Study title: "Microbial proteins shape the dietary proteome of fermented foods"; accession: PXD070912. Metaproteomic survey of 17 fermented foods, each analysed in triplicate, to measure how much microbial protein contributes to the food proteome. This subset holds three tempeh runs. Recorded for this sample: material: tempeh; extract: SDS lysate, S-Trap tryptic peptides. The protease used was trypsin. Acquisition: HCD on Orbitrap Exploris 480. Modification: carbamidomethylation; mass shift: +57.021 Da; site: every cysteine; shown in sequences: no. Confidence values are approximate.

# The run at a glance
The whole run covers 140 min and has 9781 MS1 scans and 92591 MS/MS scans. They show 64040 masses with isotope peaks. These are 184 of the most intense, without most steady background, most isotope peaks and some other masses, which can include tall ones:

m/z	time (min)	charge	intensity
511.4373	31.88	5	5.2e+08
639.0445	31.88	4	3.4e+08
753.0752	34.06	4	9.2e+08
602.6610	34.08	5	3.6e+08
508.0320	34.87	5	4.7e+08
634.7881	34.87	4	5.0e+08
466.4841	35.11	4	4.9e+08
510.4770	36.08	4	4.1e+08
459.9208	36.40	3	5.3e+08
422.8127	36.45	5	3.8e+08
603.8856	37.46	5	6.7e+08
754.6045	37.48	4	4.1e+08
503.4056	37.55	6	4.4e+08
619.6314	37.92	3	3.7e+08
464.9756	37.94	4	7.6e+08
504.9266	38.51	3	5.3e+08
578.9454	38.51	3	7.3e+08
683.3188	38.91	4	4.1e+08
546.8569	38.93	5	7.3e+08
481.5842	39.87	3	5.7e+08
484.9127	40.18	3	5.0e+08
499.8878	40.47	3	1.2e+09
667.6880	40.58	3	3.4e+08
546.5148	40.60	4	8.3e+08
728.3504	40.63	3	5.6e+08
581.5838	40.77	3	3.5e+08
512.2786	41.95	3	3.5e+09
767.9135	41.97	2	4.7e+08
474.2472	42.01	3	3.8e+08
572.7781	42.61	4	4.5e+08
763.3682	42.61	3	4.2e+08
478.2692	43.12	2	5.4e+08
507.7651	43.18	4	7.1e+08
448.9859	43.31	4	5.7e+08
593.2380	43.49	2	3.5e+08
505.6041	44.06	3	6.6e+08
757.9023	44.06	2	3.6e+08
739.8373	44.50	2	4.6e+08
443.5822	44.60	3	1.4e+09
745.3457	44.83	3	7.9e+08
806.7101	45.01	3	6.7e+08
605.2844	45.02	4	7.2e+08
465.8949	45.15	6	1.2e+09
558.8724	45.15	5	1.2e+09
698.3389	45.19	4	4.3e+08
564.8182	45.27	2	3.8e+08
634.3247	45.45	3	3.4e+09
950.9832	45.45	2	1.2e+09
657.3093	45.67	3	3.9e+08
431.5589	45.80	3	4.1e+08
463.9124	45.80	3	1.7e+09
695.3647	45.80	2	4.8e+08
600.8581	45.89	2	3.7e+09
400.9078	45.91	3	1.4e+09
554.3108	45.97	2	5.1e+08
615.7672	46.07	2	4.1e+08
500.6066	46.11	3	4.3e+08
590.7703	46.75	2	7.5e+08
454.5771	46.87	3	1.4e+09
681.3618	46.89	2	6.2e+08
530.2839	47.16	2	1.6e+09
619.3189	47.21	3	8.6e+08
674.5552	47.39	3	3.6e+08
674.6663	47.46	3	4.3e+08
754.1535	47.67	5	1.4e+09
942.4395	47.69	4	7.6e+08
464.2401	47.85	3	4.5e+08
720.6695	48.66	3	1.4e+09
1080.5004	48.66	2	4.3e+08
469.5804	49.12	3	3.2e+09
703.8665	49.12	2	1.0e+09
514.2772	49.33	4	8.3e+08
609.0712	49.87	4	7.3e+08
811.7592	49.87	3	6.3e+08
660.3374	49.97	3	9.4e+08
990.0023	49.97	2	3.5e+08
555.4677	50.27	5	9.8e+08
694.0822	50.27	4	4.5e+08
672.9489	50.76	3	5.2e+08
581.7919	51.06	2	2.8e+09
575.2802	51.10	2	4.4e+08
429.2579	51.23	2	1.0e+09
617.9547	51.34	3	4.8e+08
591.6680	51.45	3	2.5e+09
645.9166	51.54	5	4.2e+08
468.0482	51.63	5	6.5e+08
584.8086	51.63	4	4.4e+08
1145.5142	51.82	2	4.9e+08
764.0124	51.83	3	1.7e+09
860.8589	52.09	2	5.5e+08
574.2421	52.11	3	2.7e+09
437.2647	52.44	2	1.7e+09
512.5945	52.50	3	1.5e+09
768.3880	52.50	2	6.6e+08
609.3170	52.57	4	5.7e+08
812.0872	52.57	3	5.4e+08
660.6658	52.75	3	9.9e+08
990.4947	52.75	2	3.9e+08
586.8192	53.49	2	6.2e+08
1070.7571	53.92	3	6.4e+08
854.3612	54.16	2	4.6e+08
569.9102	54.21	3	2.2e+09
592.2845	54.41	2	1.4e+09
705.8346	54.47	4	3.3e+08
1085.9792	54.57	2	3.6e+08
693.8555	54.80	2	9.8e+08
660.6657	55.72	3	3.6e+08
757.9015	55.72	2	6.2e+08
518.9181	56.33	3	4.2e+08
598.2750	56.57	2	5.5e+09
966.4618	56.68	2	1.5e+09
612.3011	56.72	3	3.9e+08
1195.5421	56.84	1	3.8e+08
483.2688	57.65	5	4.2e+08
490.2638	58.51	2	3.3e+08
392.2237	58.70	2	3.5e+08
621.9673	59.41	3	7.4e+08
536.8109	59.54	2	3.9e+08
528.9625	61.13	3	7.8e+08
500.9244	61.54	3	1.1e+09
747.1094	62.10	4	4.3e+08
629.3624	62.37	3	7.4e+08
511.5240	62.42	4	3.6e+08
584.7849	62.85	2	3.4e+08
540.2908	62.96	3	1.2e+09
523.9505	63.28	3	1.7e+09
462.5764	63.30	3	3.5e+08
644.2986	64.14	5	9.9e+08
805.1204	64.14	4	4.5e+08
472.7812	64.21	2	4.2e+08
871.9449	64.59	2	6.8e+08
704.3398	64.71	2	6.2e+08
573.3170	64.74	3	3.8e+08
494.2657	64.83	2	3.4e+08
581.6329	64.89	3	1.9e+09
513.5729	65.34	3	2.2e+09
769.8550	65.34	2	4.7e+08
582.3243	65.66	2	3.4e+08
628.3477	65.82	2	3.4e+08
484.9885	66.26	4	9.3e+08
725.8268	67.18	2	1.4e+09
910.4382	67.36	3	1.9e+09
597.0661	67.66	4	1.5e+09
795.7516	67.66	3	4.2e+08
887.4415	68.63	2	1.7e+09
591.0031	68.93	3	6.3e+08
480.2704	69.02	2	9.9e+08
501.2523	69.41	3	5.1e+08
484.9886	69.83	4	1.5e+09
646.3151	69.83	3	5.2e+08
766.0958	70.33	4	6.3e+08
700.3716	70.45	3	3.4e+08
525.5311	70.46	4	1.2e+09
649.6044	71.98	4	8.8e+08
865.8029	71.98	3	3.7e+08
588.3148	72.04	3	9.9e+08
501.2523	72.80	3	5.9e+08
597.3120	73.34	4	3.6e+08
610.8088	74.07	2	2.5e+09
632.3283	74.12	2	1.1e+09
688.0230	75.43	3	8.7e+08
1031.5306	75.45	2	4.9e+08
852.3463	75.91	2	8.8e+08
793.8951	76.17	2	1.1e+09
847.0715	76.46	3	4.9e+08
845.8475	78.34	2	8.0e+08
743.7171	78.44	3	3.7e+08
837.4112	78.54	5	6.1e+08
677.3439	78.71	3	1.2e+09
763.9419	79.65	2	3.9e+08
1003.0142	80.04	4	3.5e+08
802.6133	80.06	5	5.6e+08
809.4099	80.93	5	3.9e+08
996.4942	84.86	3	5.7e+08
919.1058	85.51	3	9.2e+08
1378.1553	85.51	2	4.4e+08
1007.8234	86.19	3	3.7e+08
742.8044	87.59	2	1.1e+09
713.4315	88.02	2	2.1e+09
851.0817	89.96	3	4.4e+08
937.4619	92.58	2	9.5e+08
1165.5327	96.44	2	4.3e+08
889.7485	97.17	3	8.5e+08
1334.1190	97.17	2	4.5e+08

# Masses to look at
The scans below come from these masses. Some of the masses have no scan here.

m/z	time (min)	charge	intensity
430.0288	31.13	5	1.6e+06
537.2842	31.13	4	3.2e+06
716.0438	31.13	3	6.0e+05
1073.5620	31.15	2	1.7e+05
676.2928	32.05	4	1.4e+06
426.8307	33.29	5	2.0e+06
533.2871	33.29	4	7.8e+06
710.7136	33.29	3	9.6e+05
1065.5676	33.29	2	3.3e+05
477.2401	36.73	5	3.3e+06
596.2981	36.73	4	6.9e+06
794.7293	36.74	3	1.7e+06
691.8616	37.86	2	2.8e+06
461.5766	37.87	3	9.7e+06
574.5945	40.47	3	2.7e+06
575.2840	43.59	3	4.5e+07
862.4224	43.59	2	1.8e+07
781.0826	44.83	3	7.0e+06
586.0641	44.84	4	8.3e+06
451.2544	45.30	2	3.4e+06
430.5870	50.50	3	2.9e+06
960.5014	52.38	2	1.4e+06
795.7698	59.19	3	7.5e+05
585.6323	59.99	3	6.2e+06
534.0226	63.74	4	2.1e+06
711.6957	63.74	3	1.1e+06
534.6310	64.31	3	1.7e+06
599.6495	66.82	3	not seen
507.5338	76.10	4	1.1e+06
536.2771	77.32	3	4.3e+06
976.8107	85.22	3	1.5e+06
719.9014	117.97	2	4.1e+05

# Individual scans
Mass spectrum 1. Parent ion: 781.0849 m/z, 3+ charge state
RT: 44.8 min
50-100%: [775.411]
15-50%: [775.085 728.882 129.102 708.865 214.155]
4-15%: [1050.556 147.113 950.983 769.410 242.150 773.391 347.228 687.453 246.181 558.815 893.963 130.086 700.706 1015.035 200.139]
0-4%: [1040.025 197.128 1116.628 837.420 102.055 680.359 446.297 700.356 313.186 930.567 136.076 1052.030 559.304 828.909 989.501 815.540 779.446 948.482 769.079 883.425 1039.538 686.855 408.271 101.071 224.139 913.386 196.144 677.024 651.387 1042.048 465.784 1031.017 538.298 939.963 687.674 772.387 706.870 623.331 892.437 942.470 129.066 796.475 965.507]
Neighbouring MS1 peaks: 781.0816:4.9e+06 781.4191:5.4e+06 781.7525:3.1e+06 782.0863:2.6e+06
Explained peaks:
101.071  a1
102.055  imm(E)
129.066  int. GA
129.102  y1-18
130.086  y1-17
147.113  y1
200.139  int. AK
214.155  a2
224.139  b2-18
242.150  b2
246.181  y2
313.186  b3
347.228  y3
408.271  y8^2+
446.297  y4
465.784  y9^2+
538.298  b5-17
558.815  y11^2+
623.331  y12^2+
651.387  b6-17
677.024  y19^3+
680.359  y13^2+
700.706  y20^3+
773.391  y15^2+
775.085  prec-18^3+
775.411  prec-17^3+
779.446  b7-17
815.540  y8
828.909  y16-17^2+
837.420  y16^2+
883.425  b17-17^2+
893.963  y17^2+
930.567  y9
939.963  b18-17^2+
942.470  y18-17^2+
948.482  b18^2+
950.983  y18^2+
965.507  b9-17
989.501  b19-17^2+
1015.035  y19^2+
1039.538  b20-18^2+
1040.025  b20-17^2+
1050.556  y20^2+
1116.628  y11
Interpretation: QIAKNLQGENEGEDKGAIVTVK
Match confidence: confident, 99%

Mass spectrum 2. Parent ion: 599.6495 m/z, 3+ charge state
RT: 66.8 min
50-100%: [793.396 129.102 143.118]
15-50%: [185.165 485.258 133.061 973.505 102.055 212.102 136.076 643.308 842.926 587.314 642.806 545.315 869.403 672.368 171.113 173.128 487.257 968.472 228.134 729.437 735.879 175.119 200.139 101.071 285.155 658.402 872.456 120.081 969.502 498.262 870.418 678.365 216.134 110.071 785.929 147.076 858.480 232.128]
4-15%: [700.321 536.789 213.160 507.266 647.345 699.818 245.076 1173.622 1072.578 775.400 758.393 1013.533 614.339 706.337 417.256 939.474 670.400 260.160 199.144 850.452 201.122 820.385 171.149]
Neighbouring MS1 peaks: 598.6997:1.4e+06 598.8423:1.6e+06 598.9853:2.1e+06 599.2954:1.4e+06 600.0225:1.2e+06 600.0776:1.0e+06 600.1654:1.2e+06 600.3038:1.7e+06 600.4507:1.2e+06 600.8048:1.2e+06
Explained peaks:
101.071  imm(Q)
102.055  imm(E)
175.119  y1
212.102  b2
417.256  y3
487.257  y8^2+
536.789  y9^2+
545.315  y4
587.314  y10^2+
658.402  y5
672.368  y12^2+
729.437  y6
850.452  y15^2+
858.480  y7
939.474  b9
973.505  y8
1072.578  y9
1173.622  y10
Interpretation: PNLEGLTVDEAIQNKR
Match confidence: fairly confident, 90%

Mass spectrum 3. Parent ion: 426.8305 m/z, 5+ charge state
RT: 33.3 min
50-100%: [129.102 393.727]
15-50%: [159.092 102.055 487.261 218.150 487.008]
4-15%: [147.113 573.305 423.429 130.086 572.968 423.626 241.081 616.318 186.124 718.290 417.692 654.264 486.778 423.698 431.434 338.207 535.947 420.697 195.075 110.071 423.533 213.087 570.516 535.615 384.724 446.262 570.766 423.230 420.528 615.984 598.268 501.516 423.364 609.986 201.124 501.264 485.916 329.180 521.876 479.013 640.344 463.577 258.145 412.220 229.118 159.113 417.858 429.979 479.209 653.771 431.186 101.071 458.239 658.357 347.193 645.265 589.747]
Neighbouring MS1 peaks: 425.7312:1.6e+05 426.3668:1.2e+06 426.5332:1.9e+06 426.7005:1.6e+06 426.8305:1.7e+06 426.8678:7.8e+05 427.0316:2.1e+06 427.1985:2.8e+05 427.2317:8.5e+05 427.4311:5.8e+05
Explained peaks:
102.055  imm(E)
129.102  y1-18
130.086  y1-17
147.113  y1
186.124  b2
201.124  y2-17
218.150  y2
329.180  y3-18
338.207  y6^2+
347.193  y3
423.230  prec-18^5+
423.429  prec-17^5+
423.626  prec-17^5+ 13C
446.262  y4
458.239  y8-18^2+
463.577  y12^3+
485.916  b13^3+
572.968  y15^3+
573.305  y15^3+ 13C
615.984  y16^3+
616.318  y16^3+ 13C
Interpretation: GKVEAEKARPMEETKVEAK
Match confidence: confident, 99%

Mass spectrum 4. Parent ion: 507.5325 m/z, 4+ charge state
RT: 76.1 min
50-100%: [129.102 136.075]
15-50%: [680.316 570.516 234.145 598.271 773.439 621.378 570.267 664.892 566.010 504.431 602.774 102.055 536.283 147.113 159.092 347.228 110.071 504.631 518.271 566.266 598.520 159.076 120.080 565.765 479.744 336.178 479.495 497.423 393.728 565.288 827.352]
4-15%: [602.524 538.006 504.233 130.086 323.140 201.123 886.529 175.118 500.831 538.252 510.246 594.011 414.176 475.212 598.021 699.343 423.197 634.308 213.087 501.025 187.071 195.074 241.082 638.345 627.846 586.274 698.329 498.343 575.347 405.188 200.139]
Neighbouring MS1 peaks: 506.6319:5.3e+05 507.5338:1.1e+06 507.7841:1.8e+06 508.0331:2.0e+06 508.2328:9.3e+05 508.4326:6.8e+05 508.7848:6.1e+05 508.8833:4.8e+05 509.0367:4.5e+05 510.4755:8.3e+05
Explained peaks:
102.055  a1
110.071  imm(H)
129.102  y1-18
130.086  y1-17
136.075  imm(Y)
147.113  y1
201.123  a2
234.145  y2
347.228  y3
405.188  b4-18
423.197  b4
518.271  b5-18
536.283  b5
621.378  y12^2+
627.846  b12^2+
664.892  y13^2+
699.343  b6
773.439  y7
886.529  y8
Interpretation: EVHGLYSGGIKLPTDIISK
Match confidence: confident, 99%

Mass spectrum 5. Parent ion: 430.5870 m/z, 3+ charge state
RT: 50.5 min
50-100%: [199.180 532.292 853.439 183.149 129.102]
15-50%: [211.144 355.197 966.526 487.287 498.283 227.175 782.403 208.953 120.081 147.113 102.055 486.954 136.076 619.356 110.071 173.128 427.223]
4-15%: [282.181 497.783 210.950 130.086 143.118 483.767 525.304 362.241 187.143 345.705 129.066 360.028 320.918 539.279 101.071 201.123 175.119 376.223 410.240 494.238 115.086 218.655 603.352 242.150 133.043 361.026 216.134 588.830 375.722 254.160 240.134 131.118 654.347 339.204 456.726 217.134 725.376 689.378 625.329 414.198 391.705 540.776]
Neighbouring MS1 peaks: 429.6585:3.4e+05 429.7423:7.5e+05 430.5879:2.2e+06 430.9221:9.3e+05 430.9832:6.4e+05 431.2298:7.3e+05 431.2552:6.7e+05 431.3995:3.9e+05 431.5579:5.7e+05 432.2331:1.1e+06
Explained peaks:
101.071  int. AG-28
102.055  imm(E)
129.066  int. AG
129.102  y1-18
130.086  y1-17
136.076  imm(Y)
147.113  y1
183.149  int. LP-28
199.180  a2
211.144  int. LP
216.134  int. SK
227.175  b2
242.150  int. LAG
282.181  int. PLA
339.204  int. PLAG
355.197  y10^3+
362.241  y3
391.705  y7^2+
410.240  int. PLAGA
427.223  y8^2+
483.767  y9^2+
525.304  y4
532.292  y10^2+
539.279  int. PLAGAE
588.830  y11^2+
654.347  y5
725.376  y6
782.403  y7
853.439  y8
966.526  y9
Interpretation: ILPLAGAEYSKK
Match confidence: confident, 99%

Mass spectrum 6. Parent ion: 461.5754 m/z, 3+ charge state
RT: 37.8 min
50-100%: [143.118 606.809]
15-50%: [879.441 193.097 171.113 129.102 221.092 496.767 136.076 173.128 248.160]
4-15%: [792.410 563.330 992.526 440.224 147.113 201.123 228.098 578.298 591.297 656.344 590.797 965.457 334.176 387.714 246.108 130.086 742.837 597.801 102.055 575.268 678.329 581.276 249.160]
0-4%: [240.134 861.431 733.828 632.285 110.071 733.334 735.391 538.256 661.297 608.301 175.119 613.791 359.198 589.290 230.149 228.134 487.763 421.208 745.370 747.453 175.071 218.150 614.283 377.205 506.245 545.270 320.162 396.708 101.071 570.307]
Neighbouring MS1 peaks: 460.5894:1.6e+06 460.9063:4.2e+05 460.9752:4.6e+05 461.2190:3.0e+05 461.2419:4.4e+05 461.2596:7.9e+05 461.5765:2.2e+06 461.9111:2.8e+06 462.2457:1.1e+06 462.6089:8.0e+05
Explained peaks:
102.055  imm(E)
129.102  y1-18
130.086  y1-17
136.076  imm(Y)
143.118  a2
147.113  y1
171.113  b2
173.128  int. LS-28
193.097  int. GY-28
201.123  int. LS
221.092  int. GY
228.134  b3
230.149  y2-18
248.160  y2
320.162  int. VGY
334.176  int. GYL
377.205  y3
396.708  y7^2+
421.208  int. GYLS
440.224  y8^2+
487.763  y9-18^2+
496.767  y9^2+
506.245  y4
578.298  y10^2+
597.801  y11-18^2+
606.809  y11^2+
656.344  y12^2+
735.391  y6
792.410  y7
861.431  y8-18
879.441  y8
992.526  y9
Interpretation: AVGYLSGKTEETK
Match confidence: confident, 99%

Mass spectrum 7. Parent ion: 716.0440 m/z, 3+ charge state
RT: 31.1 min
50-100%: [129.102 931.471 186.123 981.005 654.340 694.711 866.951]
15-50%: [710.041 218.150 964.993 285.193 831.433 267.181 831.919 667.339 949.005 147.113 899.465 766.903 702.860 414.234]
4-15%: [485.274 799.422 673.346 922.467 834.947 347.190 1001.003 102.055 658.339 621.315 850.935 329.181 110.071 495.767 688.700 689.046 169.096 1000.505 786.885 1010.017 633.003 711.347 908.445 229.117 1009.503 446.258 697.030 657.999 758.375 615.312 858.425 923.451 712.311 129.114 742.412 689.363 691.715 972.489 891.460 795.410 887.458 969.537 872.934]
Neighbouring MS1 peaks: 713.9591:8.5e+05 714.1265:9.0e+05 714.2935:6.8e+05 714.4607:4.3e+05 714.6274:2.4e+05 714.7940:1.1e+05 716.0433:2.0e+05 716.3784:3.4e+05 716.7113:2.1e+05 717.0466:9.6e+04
Against scan 3, the neutral mass is about 15.99 Da heavier. Shared peaks include that scan's b2, y1, y2, y3 and y4. Moved by the same mass, divided by the ion's charge: scan 3's y16^3+ to 621.315.
Explained peaks:
102.055  imm(E)
129.102  y1-18
129.114  imm(R)
147.113  y1
169.096  b2-17
186.123  b2
218.150  y2
229.117  int. VE
267.181  b3-18
285.193  b3
329.181  y3-18
347.190  y3
414.234  b4
446.258  y4
485.274  b5
621.315  y16^3+
654.340  y17^3+
658.339  y11-18^2+
667.339  y11^2+
694.711  prec-64^3+
702.860  y12^2+
710.041  prec-18^3+
742.412  b7
766.903  y13^2+
786.885  b14^2+
831.433  y14^2+
834.947  y15-64^2+
850.935  b15^2+
858.425  y15-17^2+
866.951  y15^2+
891.460  b16-18^2+
899.465  y16-64^2+
922.467  y16-18^2+
931.471  y16^2+
949.005  y17-64^2+
964.993  b17^2+
969.537  b9
972.489  y17-17^2+
981.005  y17^2+
1000.505  b18^2+
1001.003  b18^2+ 13C
Interpretation: GKVEAEKARPM[Oxidation]EETKVEAK
Match confidence: confident, 99%

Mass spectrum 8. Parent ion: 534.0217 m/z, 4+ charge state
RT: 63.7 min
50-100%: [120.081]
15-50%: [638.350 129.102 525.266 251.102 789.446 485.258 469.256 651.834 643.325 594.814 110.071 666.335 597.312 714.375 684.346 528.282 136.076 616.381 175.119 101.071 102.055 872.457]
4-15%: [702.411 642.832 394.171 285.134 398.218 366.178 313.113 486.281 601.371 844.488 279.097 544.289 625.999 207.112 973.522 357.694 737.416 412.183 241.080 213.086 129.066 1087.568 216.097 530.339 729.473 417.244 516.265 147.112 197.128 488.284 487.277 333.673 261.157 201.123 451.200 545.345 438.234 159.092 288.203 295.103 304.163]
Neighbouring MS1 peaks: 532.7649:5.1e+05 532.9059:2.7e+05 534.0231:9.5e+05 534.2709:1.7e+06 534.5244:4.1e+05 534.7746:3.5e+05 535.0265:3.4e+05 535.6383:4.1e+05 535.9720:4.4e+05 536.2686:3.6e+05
Explained peaks:
101.071  imm(Q)
102.055  imm(E)
110.071  imm(H)
120.081  imm(F)
175.119  y1
216.097  int. QS
285.134  b2
288.203  y2
333.673  b6-18^2+
398.218  b3
469.256  b4
544.289  y9^2+
545.345  y4
594.814  y10^2+
597.312  b5
616.381  y5
642.832  y11-18^2+
643.325  y11-17^2+
651.834  y11^2+
666.335  b6-18
684.346  b6
844.488  y7
973.522  y8
1087.568  y9
Interpretation: HFLAQSFNTNEDLAEKLR
Match confidence: leaning, 75%

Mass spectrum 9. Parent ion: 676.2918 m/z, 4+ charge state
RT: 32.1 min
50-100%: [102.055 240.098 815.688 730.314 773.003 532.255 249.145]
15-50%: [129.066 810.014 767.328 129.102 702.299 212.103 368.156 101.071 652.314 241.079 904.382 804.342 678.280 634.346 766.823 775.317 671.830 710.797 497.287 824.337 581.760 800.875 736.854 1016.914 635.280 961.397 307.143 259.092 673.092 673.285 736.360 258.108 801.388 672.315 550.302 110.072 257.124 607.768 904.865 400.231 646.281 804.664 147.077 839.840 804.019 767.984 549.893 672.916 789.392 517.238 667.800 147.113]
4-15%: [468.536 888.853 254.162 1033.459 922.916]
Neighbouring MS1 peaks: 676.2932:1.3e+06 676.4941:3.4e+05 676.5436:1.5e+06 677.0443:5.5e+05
Explained peaks:
101.071  imm(Q)
102.055  a1
129.102  y1-18
147.113  y1
240.098  b2-18
241.079  b2-17
254.162  int. RP
257.124  int. QQ
258.108  b2
259.092  int. EE
307.143  y2
368.156  b3-18
517.238  y8^2+
532.255  y4
581.760  y9^2+
646.281  y10^2+
652.314  b5-18
678.280  y16^3+
710.797  y11^2+
730.314  y17^3+
773.003  y18^3+
775.317  y12^2+
789.392  y6
815.688  y19^3+
839.840  y13^2+
1016.914  y16^2+
1033.459  y8
Interpretation: EQQQRPQEEEEEEEDEKPQCK
Match confidence: confident, 99%

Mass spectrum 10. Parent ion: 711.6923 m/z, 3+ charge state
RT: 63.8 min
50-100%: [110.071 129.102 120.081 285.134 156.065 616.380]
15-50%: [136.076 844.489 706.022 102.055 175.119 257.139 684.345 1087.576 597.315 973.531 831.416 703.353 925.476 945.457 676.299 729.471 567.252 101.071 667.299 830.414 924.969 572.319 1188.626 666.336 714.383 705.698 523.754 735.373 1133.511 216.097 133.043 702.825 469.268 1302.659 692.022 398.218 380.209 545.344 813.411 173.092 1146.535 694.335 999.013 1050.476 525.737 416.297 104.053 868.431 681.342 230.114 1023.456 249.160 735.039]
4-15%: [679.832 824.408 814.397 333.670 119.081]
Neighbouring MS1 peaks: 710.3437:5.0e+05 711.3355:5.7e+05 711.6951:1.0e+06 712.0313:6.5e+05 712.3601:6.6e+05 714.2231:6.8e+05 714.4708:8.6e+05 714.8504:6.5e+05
Explained peaks:
101.071  imm(Q)
102.055  imm(E)
110.071  imm(H)
120.081  imm(F)
175.119  y1
216.097  int. QS
257.139  a2
285.134  b2
333.670  b6-18^2+
380.209  b3-18
398.218  b3
416.297  y3
523.754  b9^2+
545.344  y4
597.315  b5
616.380  y5
666.336  b6-18
684.345  b6
705.698  prec-18^3+
706.022  prec-17^3+
729.471  y6
813.411  b7-18
814.397  b7-17
824.408  y14-17^2+
831.416  b7
844.489  y7
868.431  y15^2+
924.969  y16^2+
925.476  y16^2+ 13C
945.457  b8
973.531  y8
1087.576  y9
1188.626  y10
1302.659  y11
Interpretation: HFLAQSFNTNEDLAEKLR
Match confidence: leaning, 75%

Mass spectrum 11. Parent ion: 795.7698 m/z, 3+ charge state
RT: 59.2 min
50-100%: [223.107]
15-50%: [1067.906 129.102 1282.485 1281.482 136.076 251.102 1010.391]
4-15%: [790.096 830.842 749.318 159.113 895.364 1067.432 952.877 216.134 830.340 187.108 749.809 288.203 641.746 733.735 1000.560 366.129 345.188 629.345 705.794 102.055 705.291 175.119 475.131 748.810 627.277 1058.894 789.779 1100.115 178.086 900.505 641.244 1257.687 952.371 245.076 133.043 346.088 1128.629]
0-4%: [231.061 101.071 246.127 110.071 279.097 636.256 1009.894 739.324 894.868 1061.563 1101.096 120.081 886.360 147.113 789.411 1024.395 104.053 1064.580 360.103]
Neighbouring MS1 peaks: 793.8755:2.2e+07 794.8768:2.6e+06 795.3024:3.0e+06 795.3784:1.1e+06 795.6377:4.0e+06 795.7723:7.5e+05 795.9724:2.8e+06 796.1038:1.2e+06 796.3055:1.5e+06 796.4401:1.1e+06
Explained peaks:
101.071  imm(Q)
102.055  imm(E)
129.102  y1-18
147.113  y1
159.113  a2
187.108  b2
629.345  y14^2+
733.735  y23^3+
789.411  y9
789.779  prec-18^3+
790.096  prec-17^3+
900.505  y19^2+
1000.560  y21^2+
1061.563  y12
1064.580  y22^2+
1100.115  y23^2+
1128.629  b11
1257.687  y14
Interpretation: SVAQSLTEKLAPVSGKDAGVGSGVK
Match confidence: fairly confident, 90%

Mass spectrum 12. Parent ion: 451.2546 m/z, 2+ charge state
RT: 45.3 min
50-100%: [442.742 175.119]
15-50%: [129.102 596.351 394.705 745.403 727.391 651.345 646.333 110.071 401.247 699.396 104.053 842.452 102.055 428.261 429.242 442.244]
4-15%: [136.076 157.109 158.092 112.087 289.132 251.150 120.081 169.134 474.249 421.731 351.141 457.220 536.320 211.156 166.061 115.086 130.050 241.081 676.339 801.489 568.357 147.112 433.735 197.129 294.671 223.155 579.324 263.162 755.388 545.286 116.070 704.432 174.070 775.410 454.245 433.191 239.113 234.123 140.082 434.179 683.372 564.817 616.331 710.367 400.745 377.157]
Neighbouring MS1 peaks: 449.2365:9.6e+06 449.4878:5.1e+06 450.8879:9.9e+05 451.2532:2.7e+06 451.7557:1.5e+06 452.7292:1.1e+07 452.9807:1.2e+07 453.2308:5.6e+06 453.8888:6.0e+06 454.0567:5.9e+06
Explained peaks:
104.053  imm(M)
112.087  imm(R-17)
157.109  y1-18
158.092  y1-17
175.119  y1
263.162  b5^2+
289.132  y2-17
428.261  b4
442.742  prec-17^2+
457.220  y4-17
474.249  y4
545.286  y5
568.357  a6
579.324  b6-17
596.351  b6
646.333  y6
699.396  a7
710.367  b7-17
727.391  b7
745.403  y7
Interpretation: RVTAPAMR
Match confidence: confident, 99%

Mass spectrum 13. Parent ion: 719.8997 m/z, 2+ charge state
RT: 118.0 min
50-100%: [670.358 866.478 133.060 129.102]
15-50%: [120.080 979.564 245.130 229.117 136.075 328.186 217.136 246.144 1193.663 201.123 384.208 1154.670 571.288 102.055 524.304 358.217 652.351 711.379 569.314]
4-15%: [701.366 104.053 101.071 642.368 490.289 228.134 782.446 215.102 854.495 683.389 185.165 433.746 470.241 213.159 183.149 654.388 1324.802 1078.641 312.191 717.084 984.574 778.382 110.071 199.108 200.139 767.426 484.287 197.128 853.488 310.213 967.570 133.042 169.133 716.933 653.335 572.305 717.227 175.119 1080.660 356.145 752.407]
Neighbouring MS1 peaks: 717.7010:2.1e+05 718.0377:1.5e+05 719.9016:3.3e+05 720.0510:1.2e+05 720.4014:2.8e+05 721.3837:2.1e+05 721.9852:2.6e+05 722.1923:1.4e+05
Explained peaks:
101.071  imm(Q)
104.053  imm(M)
133.060  y1
169.133  int. VP-28
185.165  int. VL-28
197.128  int. VP
199.108  b2
213.159  int. VL
215.102  int. VD
217.136  int. LM-28
228.134  y2-18
229.117  y2-17
245.130  int. LM
246.144  y2
310.213  int. PVL
312.191  b3
328.186  int. LVD
470.241  int. PLMQ
524.304  int. PVLVD
569.314  int. PLMQV
571.288  b5
642.368  a6
652.351  b6-18
653.335  b6-17
654.388  y6-18
670.358  b6
866.478  b8
979.564  b9
1078.641  b10
1193.663  b11
Interpretation: TPLMQVPVLVDLN
Match confidence: confident, 99%

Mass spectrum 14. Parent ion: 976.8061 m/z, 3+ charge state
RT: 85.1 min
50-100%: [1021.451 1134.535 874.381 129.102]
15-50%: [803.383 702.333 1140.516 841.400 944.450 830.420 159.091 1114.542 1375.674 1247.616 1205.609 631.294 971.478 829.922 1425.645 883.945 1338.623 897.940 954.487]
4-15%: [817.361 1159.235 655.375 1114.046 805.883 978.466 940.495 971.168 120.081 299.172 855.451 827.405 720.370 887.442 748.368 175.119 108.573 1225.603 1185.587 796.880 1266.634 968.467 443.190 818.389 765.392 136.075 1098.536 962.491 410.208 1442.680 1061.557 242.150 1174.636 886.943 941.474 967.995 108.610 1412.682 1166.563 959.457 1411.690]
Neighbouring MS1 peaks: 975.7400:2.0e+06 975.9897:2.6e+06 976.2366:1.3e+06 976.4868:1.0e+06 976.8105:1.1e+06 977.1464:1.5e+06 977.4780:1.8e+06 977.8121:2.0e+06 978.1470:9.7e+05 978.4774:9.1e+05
Explained peaks:
120.081  imm(F)
136.075  imm(Y)
175.119  y1
242.150  int. GAI
443.190  b4-18
631.294  y5
702.333  y6
796.880  b14-18^2+
805.883  b14^2+
817.361  y7
841.400  b15^2+
874.381  y8
897.940  b16^2+
954.487  b17^2+
1021.451  y9
1114.046  b20^2+
1114.542  b20^2+ 13C
1134.535  y10
1140.516  b9
1225.603  y22-18^2+
1247.616  y11
1338.623  b11
1375.674  y13
1425.645  b12
Interpretation: [Gln->pyro-Glu]-QFTTCLSRYPTSKGAIIFGDAPNNMR
Match confidence: confident, 99%

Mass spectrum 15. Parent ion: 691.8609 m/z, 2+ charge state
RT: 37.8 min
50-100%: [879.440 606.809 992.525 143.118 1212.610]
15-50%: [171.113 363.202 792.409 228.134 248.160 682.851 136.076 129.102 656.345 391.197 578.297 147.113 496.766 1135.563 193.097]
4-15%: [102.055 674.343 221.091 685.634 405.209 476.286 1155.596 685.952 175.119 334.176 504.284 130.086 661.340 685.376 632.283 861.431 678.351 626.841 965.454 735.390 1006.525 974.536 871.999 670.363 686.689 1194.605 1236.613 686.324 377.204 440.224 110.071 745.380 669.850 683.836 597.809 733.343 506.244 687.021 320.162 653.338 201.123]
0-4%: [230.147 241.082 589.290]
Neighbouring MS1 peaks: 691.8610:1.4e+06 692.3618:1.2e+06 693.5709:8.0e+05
Same neutral mass as scan 6, in a different charge state and at about the same time. The peaks in common include scan 6's y7, y8, y8^2+, y9, y9^2+, y10^2+, y11^2+ and y12^2+.
Explained peaks:
102.055  imm(E)
129.102  y1-18
130.086  y1-17
136.076  imm(Y)
143.118  a2
147.113  y1
171.113  b2
193.097  int. GY-28
201.123  int. LS
221.091  int. GY
228.134  b3
230.147  y2-18
248.160  y2
320.162  int. VGY
334.176  int. GYL
363.202  a4
377.204  y3
391.197  b4
440.224  y8^2+
476.286  a5
496.766  y9^2+
504.284  b5
506.244  y4
578.297  y10^2+
597.809  y11-18^2+
606.809  y11^2+
656.345  y12^2+
682.851  prec-18^2+
735.390  y6
792.409  y7
861.431  y8-18
879.440  y8
992.525  y9
1006.525  b10
1135.563  b11
1155.596  y10
1194.605  y11-18
1212.610  y11
1236.613  b12
Interpretation: AVGYLSGKTEETK
Match confidence: confident, 99%

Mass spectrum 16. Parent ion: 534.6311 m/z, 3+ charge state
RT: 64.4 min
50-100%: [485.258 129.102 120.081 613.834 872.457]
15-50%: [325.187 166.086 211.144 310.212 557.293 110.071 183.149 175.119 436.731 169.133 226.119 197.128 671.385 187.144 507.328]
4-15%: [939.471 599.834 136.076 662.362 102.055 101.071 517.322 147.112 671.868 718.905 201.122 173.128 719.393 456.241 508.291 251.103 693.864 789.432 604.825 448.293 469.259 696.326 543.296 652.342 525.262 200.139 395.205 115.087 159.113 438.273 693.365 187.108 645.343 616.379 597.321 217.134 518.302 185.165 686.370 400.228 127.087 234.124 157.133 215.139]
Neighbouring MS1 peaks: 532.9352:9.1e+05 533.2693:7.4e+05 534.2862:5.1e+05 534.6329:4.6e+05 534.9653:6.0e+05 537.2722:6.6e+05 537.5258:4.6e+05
Explained peaks:
110.071  imm(H)
120.081  imm(F)
129.102  a2
166.086  y1
395.205  b4
508.291  b5
557.293  b11^2+
604.825  b12-18^2+
613.834  b12^2+
662.362  b13^2+
718.905  b14^2+
Interpretation: GVTHLKPGDHALPIF
Match confidence: leaning, 75%

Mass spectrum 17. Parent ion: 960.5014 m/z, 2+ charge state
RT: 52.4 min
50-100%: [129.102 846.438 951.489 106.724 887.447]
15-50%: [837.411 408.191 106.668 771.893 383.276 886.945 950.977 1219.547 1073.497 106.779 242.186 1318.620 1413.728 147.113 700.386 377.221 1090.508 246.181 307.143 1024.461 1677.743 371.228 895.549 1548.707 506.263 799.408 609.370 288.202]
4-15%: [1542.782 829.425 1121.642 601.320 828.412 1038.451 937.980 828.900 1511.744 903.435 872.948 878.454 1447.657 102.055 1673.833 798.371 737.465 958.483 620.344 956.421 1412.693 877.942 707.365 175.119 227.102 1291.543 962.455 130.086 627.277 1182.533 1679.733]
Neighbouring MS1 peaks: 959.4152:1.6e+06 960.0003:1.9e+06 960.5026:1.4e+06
Explained peaks:
102.055  imm(E)
129.102  y1-18
130.086  y1-17
147.113  y1
246.181  y2
377.221  y3
383.276  b3
506.263  y4
609.370  b5
707.365  b12^2+
737.465  b6
771.893  b13^2+
798.371  y6
828.412  b14-18^2+
828.900  b14-17^2+
837.411  b14^2+
872.948  y15-18^2+
877.942  b15-18^2+
886.945  b15^2+
887.447  b15^2+ 13C
951.489  prec-17^2+
1024.461  y8
1182.533  y10
1413.728  b12
1542.782  b13
1673.833  b14
Interpretation: RLLPEKGTPEYEEMVK via the M+1 peak
Match confidence: confident, 99%

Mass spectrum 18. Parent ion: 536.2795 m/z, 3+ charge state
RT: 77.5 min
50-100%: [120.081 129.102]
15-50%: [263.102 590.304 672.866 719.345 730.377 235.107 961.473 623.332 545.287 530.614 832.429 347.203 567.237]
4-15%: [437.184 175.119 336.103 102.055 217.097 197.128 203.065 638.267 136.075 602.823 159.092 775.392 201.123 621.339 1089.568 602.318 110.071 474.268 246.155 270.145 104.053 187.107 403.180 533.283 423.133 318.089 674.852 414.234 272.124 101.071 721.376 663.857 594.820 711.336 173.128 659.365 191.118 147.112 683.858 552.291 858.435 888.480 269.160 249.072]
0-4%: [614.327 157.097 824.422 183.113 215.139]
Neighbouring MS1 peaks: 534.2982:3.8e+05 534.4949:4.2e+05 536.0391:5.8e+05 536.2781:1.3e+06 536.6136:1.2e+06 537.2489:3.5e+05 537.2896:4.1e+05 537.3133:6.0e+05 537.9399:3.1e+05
Explained peaks:
102.055  imm(E)
120.081  imm(F)
129.102  int. VG-28
157.097  int. VG
159.092  imm(W)
175.119  y1
235.107  a2
246.155  y2
263.102  b2
272.124  int. DVG
347.203  y3
414.234  int. GVKE
533.283  y4
545.287  y9^2+
590.304  y5
594.820  y10^2+
614.327  y11-18^2+
623.332  y11^2+
663.857  y12-18^2+
672.866  y12^2+
719.345  y6
721.376  y13-18^2+
730.377  y13^2+
775.392  b7
832.429  y7
888.480  b8
961.473  y8
1089.568  y9
Interpretation: FDVGVKEIEGWTAR
Match confidence: confident, 99%

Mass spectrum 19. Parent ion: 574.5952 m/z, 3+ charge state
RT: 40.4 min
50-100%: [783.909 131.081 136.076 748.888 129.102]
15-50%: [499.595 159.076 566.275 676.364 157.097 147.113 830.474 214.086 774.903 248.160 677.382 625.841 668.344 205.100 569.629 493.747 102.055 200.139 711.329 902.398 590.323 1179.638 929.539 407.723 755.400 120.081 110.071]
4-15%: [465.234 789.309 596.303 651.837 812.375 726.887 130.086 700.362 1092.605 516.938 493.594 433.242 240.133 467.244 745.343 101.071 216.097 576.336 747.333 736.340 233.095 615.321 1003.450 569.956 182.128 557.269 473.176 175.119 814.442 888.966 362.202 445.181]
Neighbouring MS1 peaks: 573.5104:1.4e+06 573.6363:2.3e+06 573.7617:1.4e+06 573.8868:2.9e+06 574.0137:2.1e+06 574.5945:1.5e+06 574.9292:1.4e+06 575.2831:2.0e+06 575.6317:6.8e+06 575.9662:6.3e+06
Explained peaks:
101.071  imm(Q)
102.055  imm(E)
129.102  y1-18
130.086  y1-17
136.076  imm(Y)
147.113  y1
205.100  a2
233.095  b2
362.202  y3
433.242  y4
596.303  y5
711.329  y6
736.340  y13-18^2+
745.343  y13^2+
747.333  b7
812.375  y7
Interpretation: TMEKAGEYTDYASQK
Match confidence: confident, 99%

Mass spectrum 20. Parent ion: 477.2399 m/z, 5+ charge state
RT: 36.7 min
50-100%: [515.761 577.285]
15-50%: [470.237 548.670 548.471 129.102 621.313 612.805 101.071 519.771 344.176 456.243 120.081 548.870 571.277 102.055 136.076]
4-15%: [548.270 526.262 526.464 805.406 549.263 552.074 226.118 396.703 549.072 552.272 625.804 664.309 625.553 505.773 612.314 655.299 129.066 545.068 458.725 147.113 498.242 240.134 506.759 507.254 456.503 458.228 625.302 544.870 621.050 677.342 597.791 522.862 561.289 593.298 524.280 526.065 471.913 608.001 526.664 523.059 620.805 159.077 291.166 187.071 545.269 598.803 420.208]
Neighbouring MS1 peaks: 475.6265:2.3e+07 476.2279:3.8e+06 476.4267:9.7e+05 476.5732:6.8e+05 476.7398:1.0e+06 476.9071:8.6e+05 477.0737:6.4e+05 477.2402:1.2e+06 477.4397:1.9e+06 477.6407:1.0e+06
Explained peaks:
101.071  imm(Q)
102.055  imm(E)
120.081  b2-18^2+
129.102  y1-18
136.076  imm(Y)
147.113  y1
159.077  int. DA-28
187.071  int. DA
226.118  int. QP
240.134  b2-17
291.166  y3
344.176  y9^3+
396.703  b6^2+
420.208  y4
458.228  y8-18^2+
458.725  y8-17^2+
470.237  b7^2+
506.759  y9-18^2+
515.761  y9^2+
519.771  b8^2+
571.277  y10-17^2+
577.285  b9^2+
612.314  b5-17
612.805  b10^2+
664.309  y12-17^2+
677.342  y6
805.406  y7
Interpretation: KQRESYFVDAQPQQKEEGSK
Match confidence: confident, 99%

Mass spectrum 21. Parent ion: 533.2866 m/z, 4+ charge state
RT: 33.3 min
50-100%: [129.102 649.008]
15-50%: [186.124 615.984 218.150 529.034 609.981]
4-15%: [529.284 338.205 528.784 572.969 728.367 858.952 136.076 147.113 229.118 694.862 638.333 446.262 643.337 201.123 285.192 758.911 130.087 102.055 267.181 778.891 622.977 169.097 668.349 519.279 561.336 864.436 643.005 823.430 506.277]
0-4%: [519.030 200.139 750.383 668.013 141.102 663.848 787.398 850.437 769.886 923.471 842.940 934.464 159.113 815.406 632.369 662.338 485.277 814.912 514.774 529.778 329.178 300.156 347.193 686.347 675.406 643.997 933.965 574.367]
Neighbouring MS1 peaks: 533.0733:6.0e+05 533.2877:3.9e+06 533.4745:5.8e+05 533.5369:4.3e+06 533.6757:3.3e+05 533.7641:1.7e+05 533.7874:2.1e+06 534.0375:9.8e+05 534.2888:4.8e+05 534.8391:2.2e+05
Same neutral mass as scan 3, in a different charge state and at about the same time. Shared peaks include that scan's b2, y1, y2, y3, y4, y6^2+, y15^3+ and y16^3+.
Explained peaks:
102.055  imm(E)
129.102  y1-18
130.087  y1-17
147.113  y1
169.097  b2-17
186.124  b2
200.139  y2-18
201.123  y2-17
218.150  y2
229.118  int. VE
267.181  b3-18
285.192  b3
300.156  int. VEA
329.178  y3-18
338.205  y6^2+
347.193  y3
446.262  y4
485.277  b5
506.277  y13^3+
519.030  y18^4+
519.279  y18^4+ 13C
528.784  prec-18^4+
529.034  prec-17^4+
529.284  prec-17^4+ 13C
572.969  y15^3+
615.984  y16^3+
638.333  b17^3+
649.008  y17^3+
663.848  b12^2+
675.406  y6
686.347  y12-17^2+
694.862  y12^2+
728.367  b13^2+
758.911  y13^2+
769.886  b14-18^2+
778.891  b14^2+
814.912  y14-17^2+
823.430  y14^2+
842.940  b15^2+
850.437  y15-17^2+
858.952  y15^2+
923.471  y16^2+
Interpretation: GKVEAEKARPMEETKVEAK
Match confidence: confident, 99%

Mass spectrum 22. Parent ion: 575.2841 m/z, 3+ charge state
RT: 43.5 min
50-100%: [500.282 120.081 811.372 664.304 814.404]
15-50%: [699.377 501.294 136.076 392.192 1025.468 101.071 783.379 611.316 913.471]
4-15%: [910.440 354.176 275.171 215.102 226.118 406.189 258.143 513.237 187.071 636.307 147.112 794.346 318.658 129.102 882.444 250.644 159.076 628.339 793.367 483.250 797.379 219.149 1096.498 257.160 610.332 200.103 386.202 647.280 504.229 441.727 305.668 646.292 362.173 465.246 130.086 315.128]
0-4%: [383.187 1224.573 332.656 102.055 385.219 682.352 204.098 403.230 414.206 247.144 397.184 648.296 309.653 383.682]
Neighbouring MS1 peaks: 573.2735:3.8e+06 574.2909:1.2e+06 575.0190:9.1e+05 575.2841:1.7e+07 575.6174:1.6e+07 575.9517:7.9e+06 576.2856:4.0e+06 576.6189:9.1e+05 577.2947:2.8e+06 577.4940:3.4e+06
Explained peaks:
101.071  a1
102.055  imm(E)
120.081  imm(F)
129.102  y1-18
130.086  y1-17
136.076  imm(Y)
147.112  y1
159.076  int. DA-28
187.071  int. DA
200.103  int. AQ
215.102  int. VD
219.149  int. FV-28
226.118  int. QP
247.144  int. FV
250.644  y4^2+
257.160  y2-18
258.143  y2-17
275.171  y2
315.128  int. DAQ
332.656  b5^2+
354.176  int. QPQ
362.173  int. FVD
385.219  y3-18
386.202  y3-17
397.184  b3-17
403.230  y3
406.189  b6^2+
414.206  b3
483.250  y4-17
500.282  y4
504.229  b8-18^2+
513.237  b8^2+
611.316  y5-17
628.339  y5
636.307  a5
646.292  b5-18
647.280  b5-17
664.304  b5
682.352  y6-17
699.377  y6
783.379  a6
793.367  b6-18
794.346  b6-17
797.379  y7-17
811.372  b6
814.404  y7
882.444  a7
910.440  b7
913.471  y8
1025.468  b8
1096.498  b9
1224.573  b10
Interpretation: QRESYFVDAQPQQK
Match confidence: confident, 99%

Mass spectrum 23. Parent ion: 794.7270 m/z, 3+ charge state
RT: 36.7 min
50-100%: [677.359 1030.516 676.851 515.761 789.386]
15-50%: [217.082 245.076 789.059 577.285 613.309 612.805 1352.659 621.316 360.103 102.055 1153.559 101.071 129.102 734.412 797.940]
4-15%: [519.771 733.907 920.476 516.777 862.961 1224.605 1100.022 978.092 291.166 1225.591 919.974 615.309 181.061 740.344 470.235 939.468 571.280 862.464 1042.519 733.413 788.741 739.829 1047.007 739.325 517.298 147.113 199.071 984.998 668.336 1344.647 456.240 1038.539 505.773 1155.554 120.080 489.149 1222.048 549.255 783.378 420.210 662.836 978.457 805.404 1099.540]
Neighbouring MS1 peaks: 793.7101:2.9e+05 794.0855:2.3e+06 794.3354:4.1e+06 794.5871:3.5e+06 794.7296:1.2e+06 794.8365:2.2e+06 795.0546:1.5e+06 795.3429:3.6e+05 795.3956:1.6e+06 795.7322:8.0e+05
The same neutral mass as scan 20, at another charge and at about the same time. Shared peaks include scan 20's b8^2+, b9^2+, b10^2+, y1, y3, y4, y7 and y9^2+.
Explained peaks:
101.071  imm(Q)
102.055  imm(E)
120.080  b2-18^2+
129.102  y1-18
147.113  y1
199.071  int. ES-18
217.082  int. ES
291.166  y3
420.210  y4
470.235  b7^2+
515.761  y9^2+
519.771  b8^2+
549.255  y5
571.280  y10-17^2+
577.285  b9^2+
612.805  b10^2+
613.309  b10^2+ 13C
615.309  y11^2+
789.059  prec-17^3+
789.386  b13^2+
805.404  y7
939.468  b7
1030.516  y9
1038.539  b8
1153.559  b9
1224.605  b10
1344.647  y12
1352.659  b11
Interpretation: KQRESYFVDAQPQQKEEGSK
Match confidence: confident, 99%

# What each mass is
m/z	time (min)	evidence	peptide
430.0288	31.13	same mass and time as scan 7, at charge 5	GKVEAEKARPM[Oxidation]EETKVEAK
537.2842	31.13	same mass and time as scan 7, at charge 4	GKVEAEKARPM[Oxidation]EETKVEAK
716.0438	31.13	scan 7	GKVEAEKARPM[Oxidation]EETKVEAK
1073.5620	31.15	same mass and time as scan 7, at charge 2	GKVEAEKARPM[Oxidation]EETKVEAK
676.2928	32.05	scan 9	EQQQRPQEEEEEEEDEKPQCK
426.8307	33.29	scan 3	GKVEAEKARPMEETKVEAK
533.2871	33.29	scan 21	GKVEAEKARPMEETKVEAK
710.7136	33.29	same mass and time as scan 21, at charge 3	GKVEAEKARPMEETKVEAK
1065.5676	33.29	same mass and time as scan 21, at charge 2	GKVEAEKARPMEETKVEAK
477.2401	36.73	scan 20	KQRESYFVDAQPQQKEEGSK
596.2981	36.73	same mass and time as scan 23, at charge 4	KQRESYFVDAQPQQKEEGSK
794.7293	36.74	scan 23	KQRESYFVDAQPQQKEEGSK
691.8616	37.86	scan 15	AVGYLSGKTEETK
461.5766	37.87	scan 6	AVGYLSGKTEETK
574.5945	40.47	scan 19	TMEKAGEYTDYASQK
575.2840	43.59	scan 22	QRESYFVDAQPQQK
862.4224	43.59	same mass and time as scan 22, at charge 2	QRESYFVDAQPQQK
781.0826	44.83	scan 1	QIAKNLQGENEGEDKGAIVTVK
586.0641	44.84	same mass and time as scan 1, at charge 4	QIAKNLQGENEGEDKGAIVTVK
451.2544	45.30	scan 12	RVTAPAMR
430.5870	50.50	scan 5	ILPLAGAEYSKK
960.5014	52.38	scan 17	RLLPEKGTPEYEEMVK via the M+1 peak
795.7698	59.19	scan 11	SVAQSLTEKLAPVSGKDAGVGSGVK
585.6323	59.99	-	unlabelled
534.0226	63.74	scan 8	HFLAQSFNTNEDLAEKLR (uncertain)
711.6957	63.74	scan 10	HFLAQSFNTNEDLAEKLR (uncertain)
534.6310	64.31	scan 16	GVTHLKPGDHALPIF (uncertain)
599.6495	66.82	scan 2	PNLEGLTVDEAIQNKR
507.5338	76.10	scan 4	EVHGLYSGGIKLPTDIISK
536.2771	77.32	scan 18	FDVGVKEIEGWTAR
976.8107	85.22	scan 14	[Gln->pyro-Glu]-QFTTCLSRYPTSKGAIIFGDAPNNMR
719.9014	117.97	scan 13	TPLMQVPVLVDLN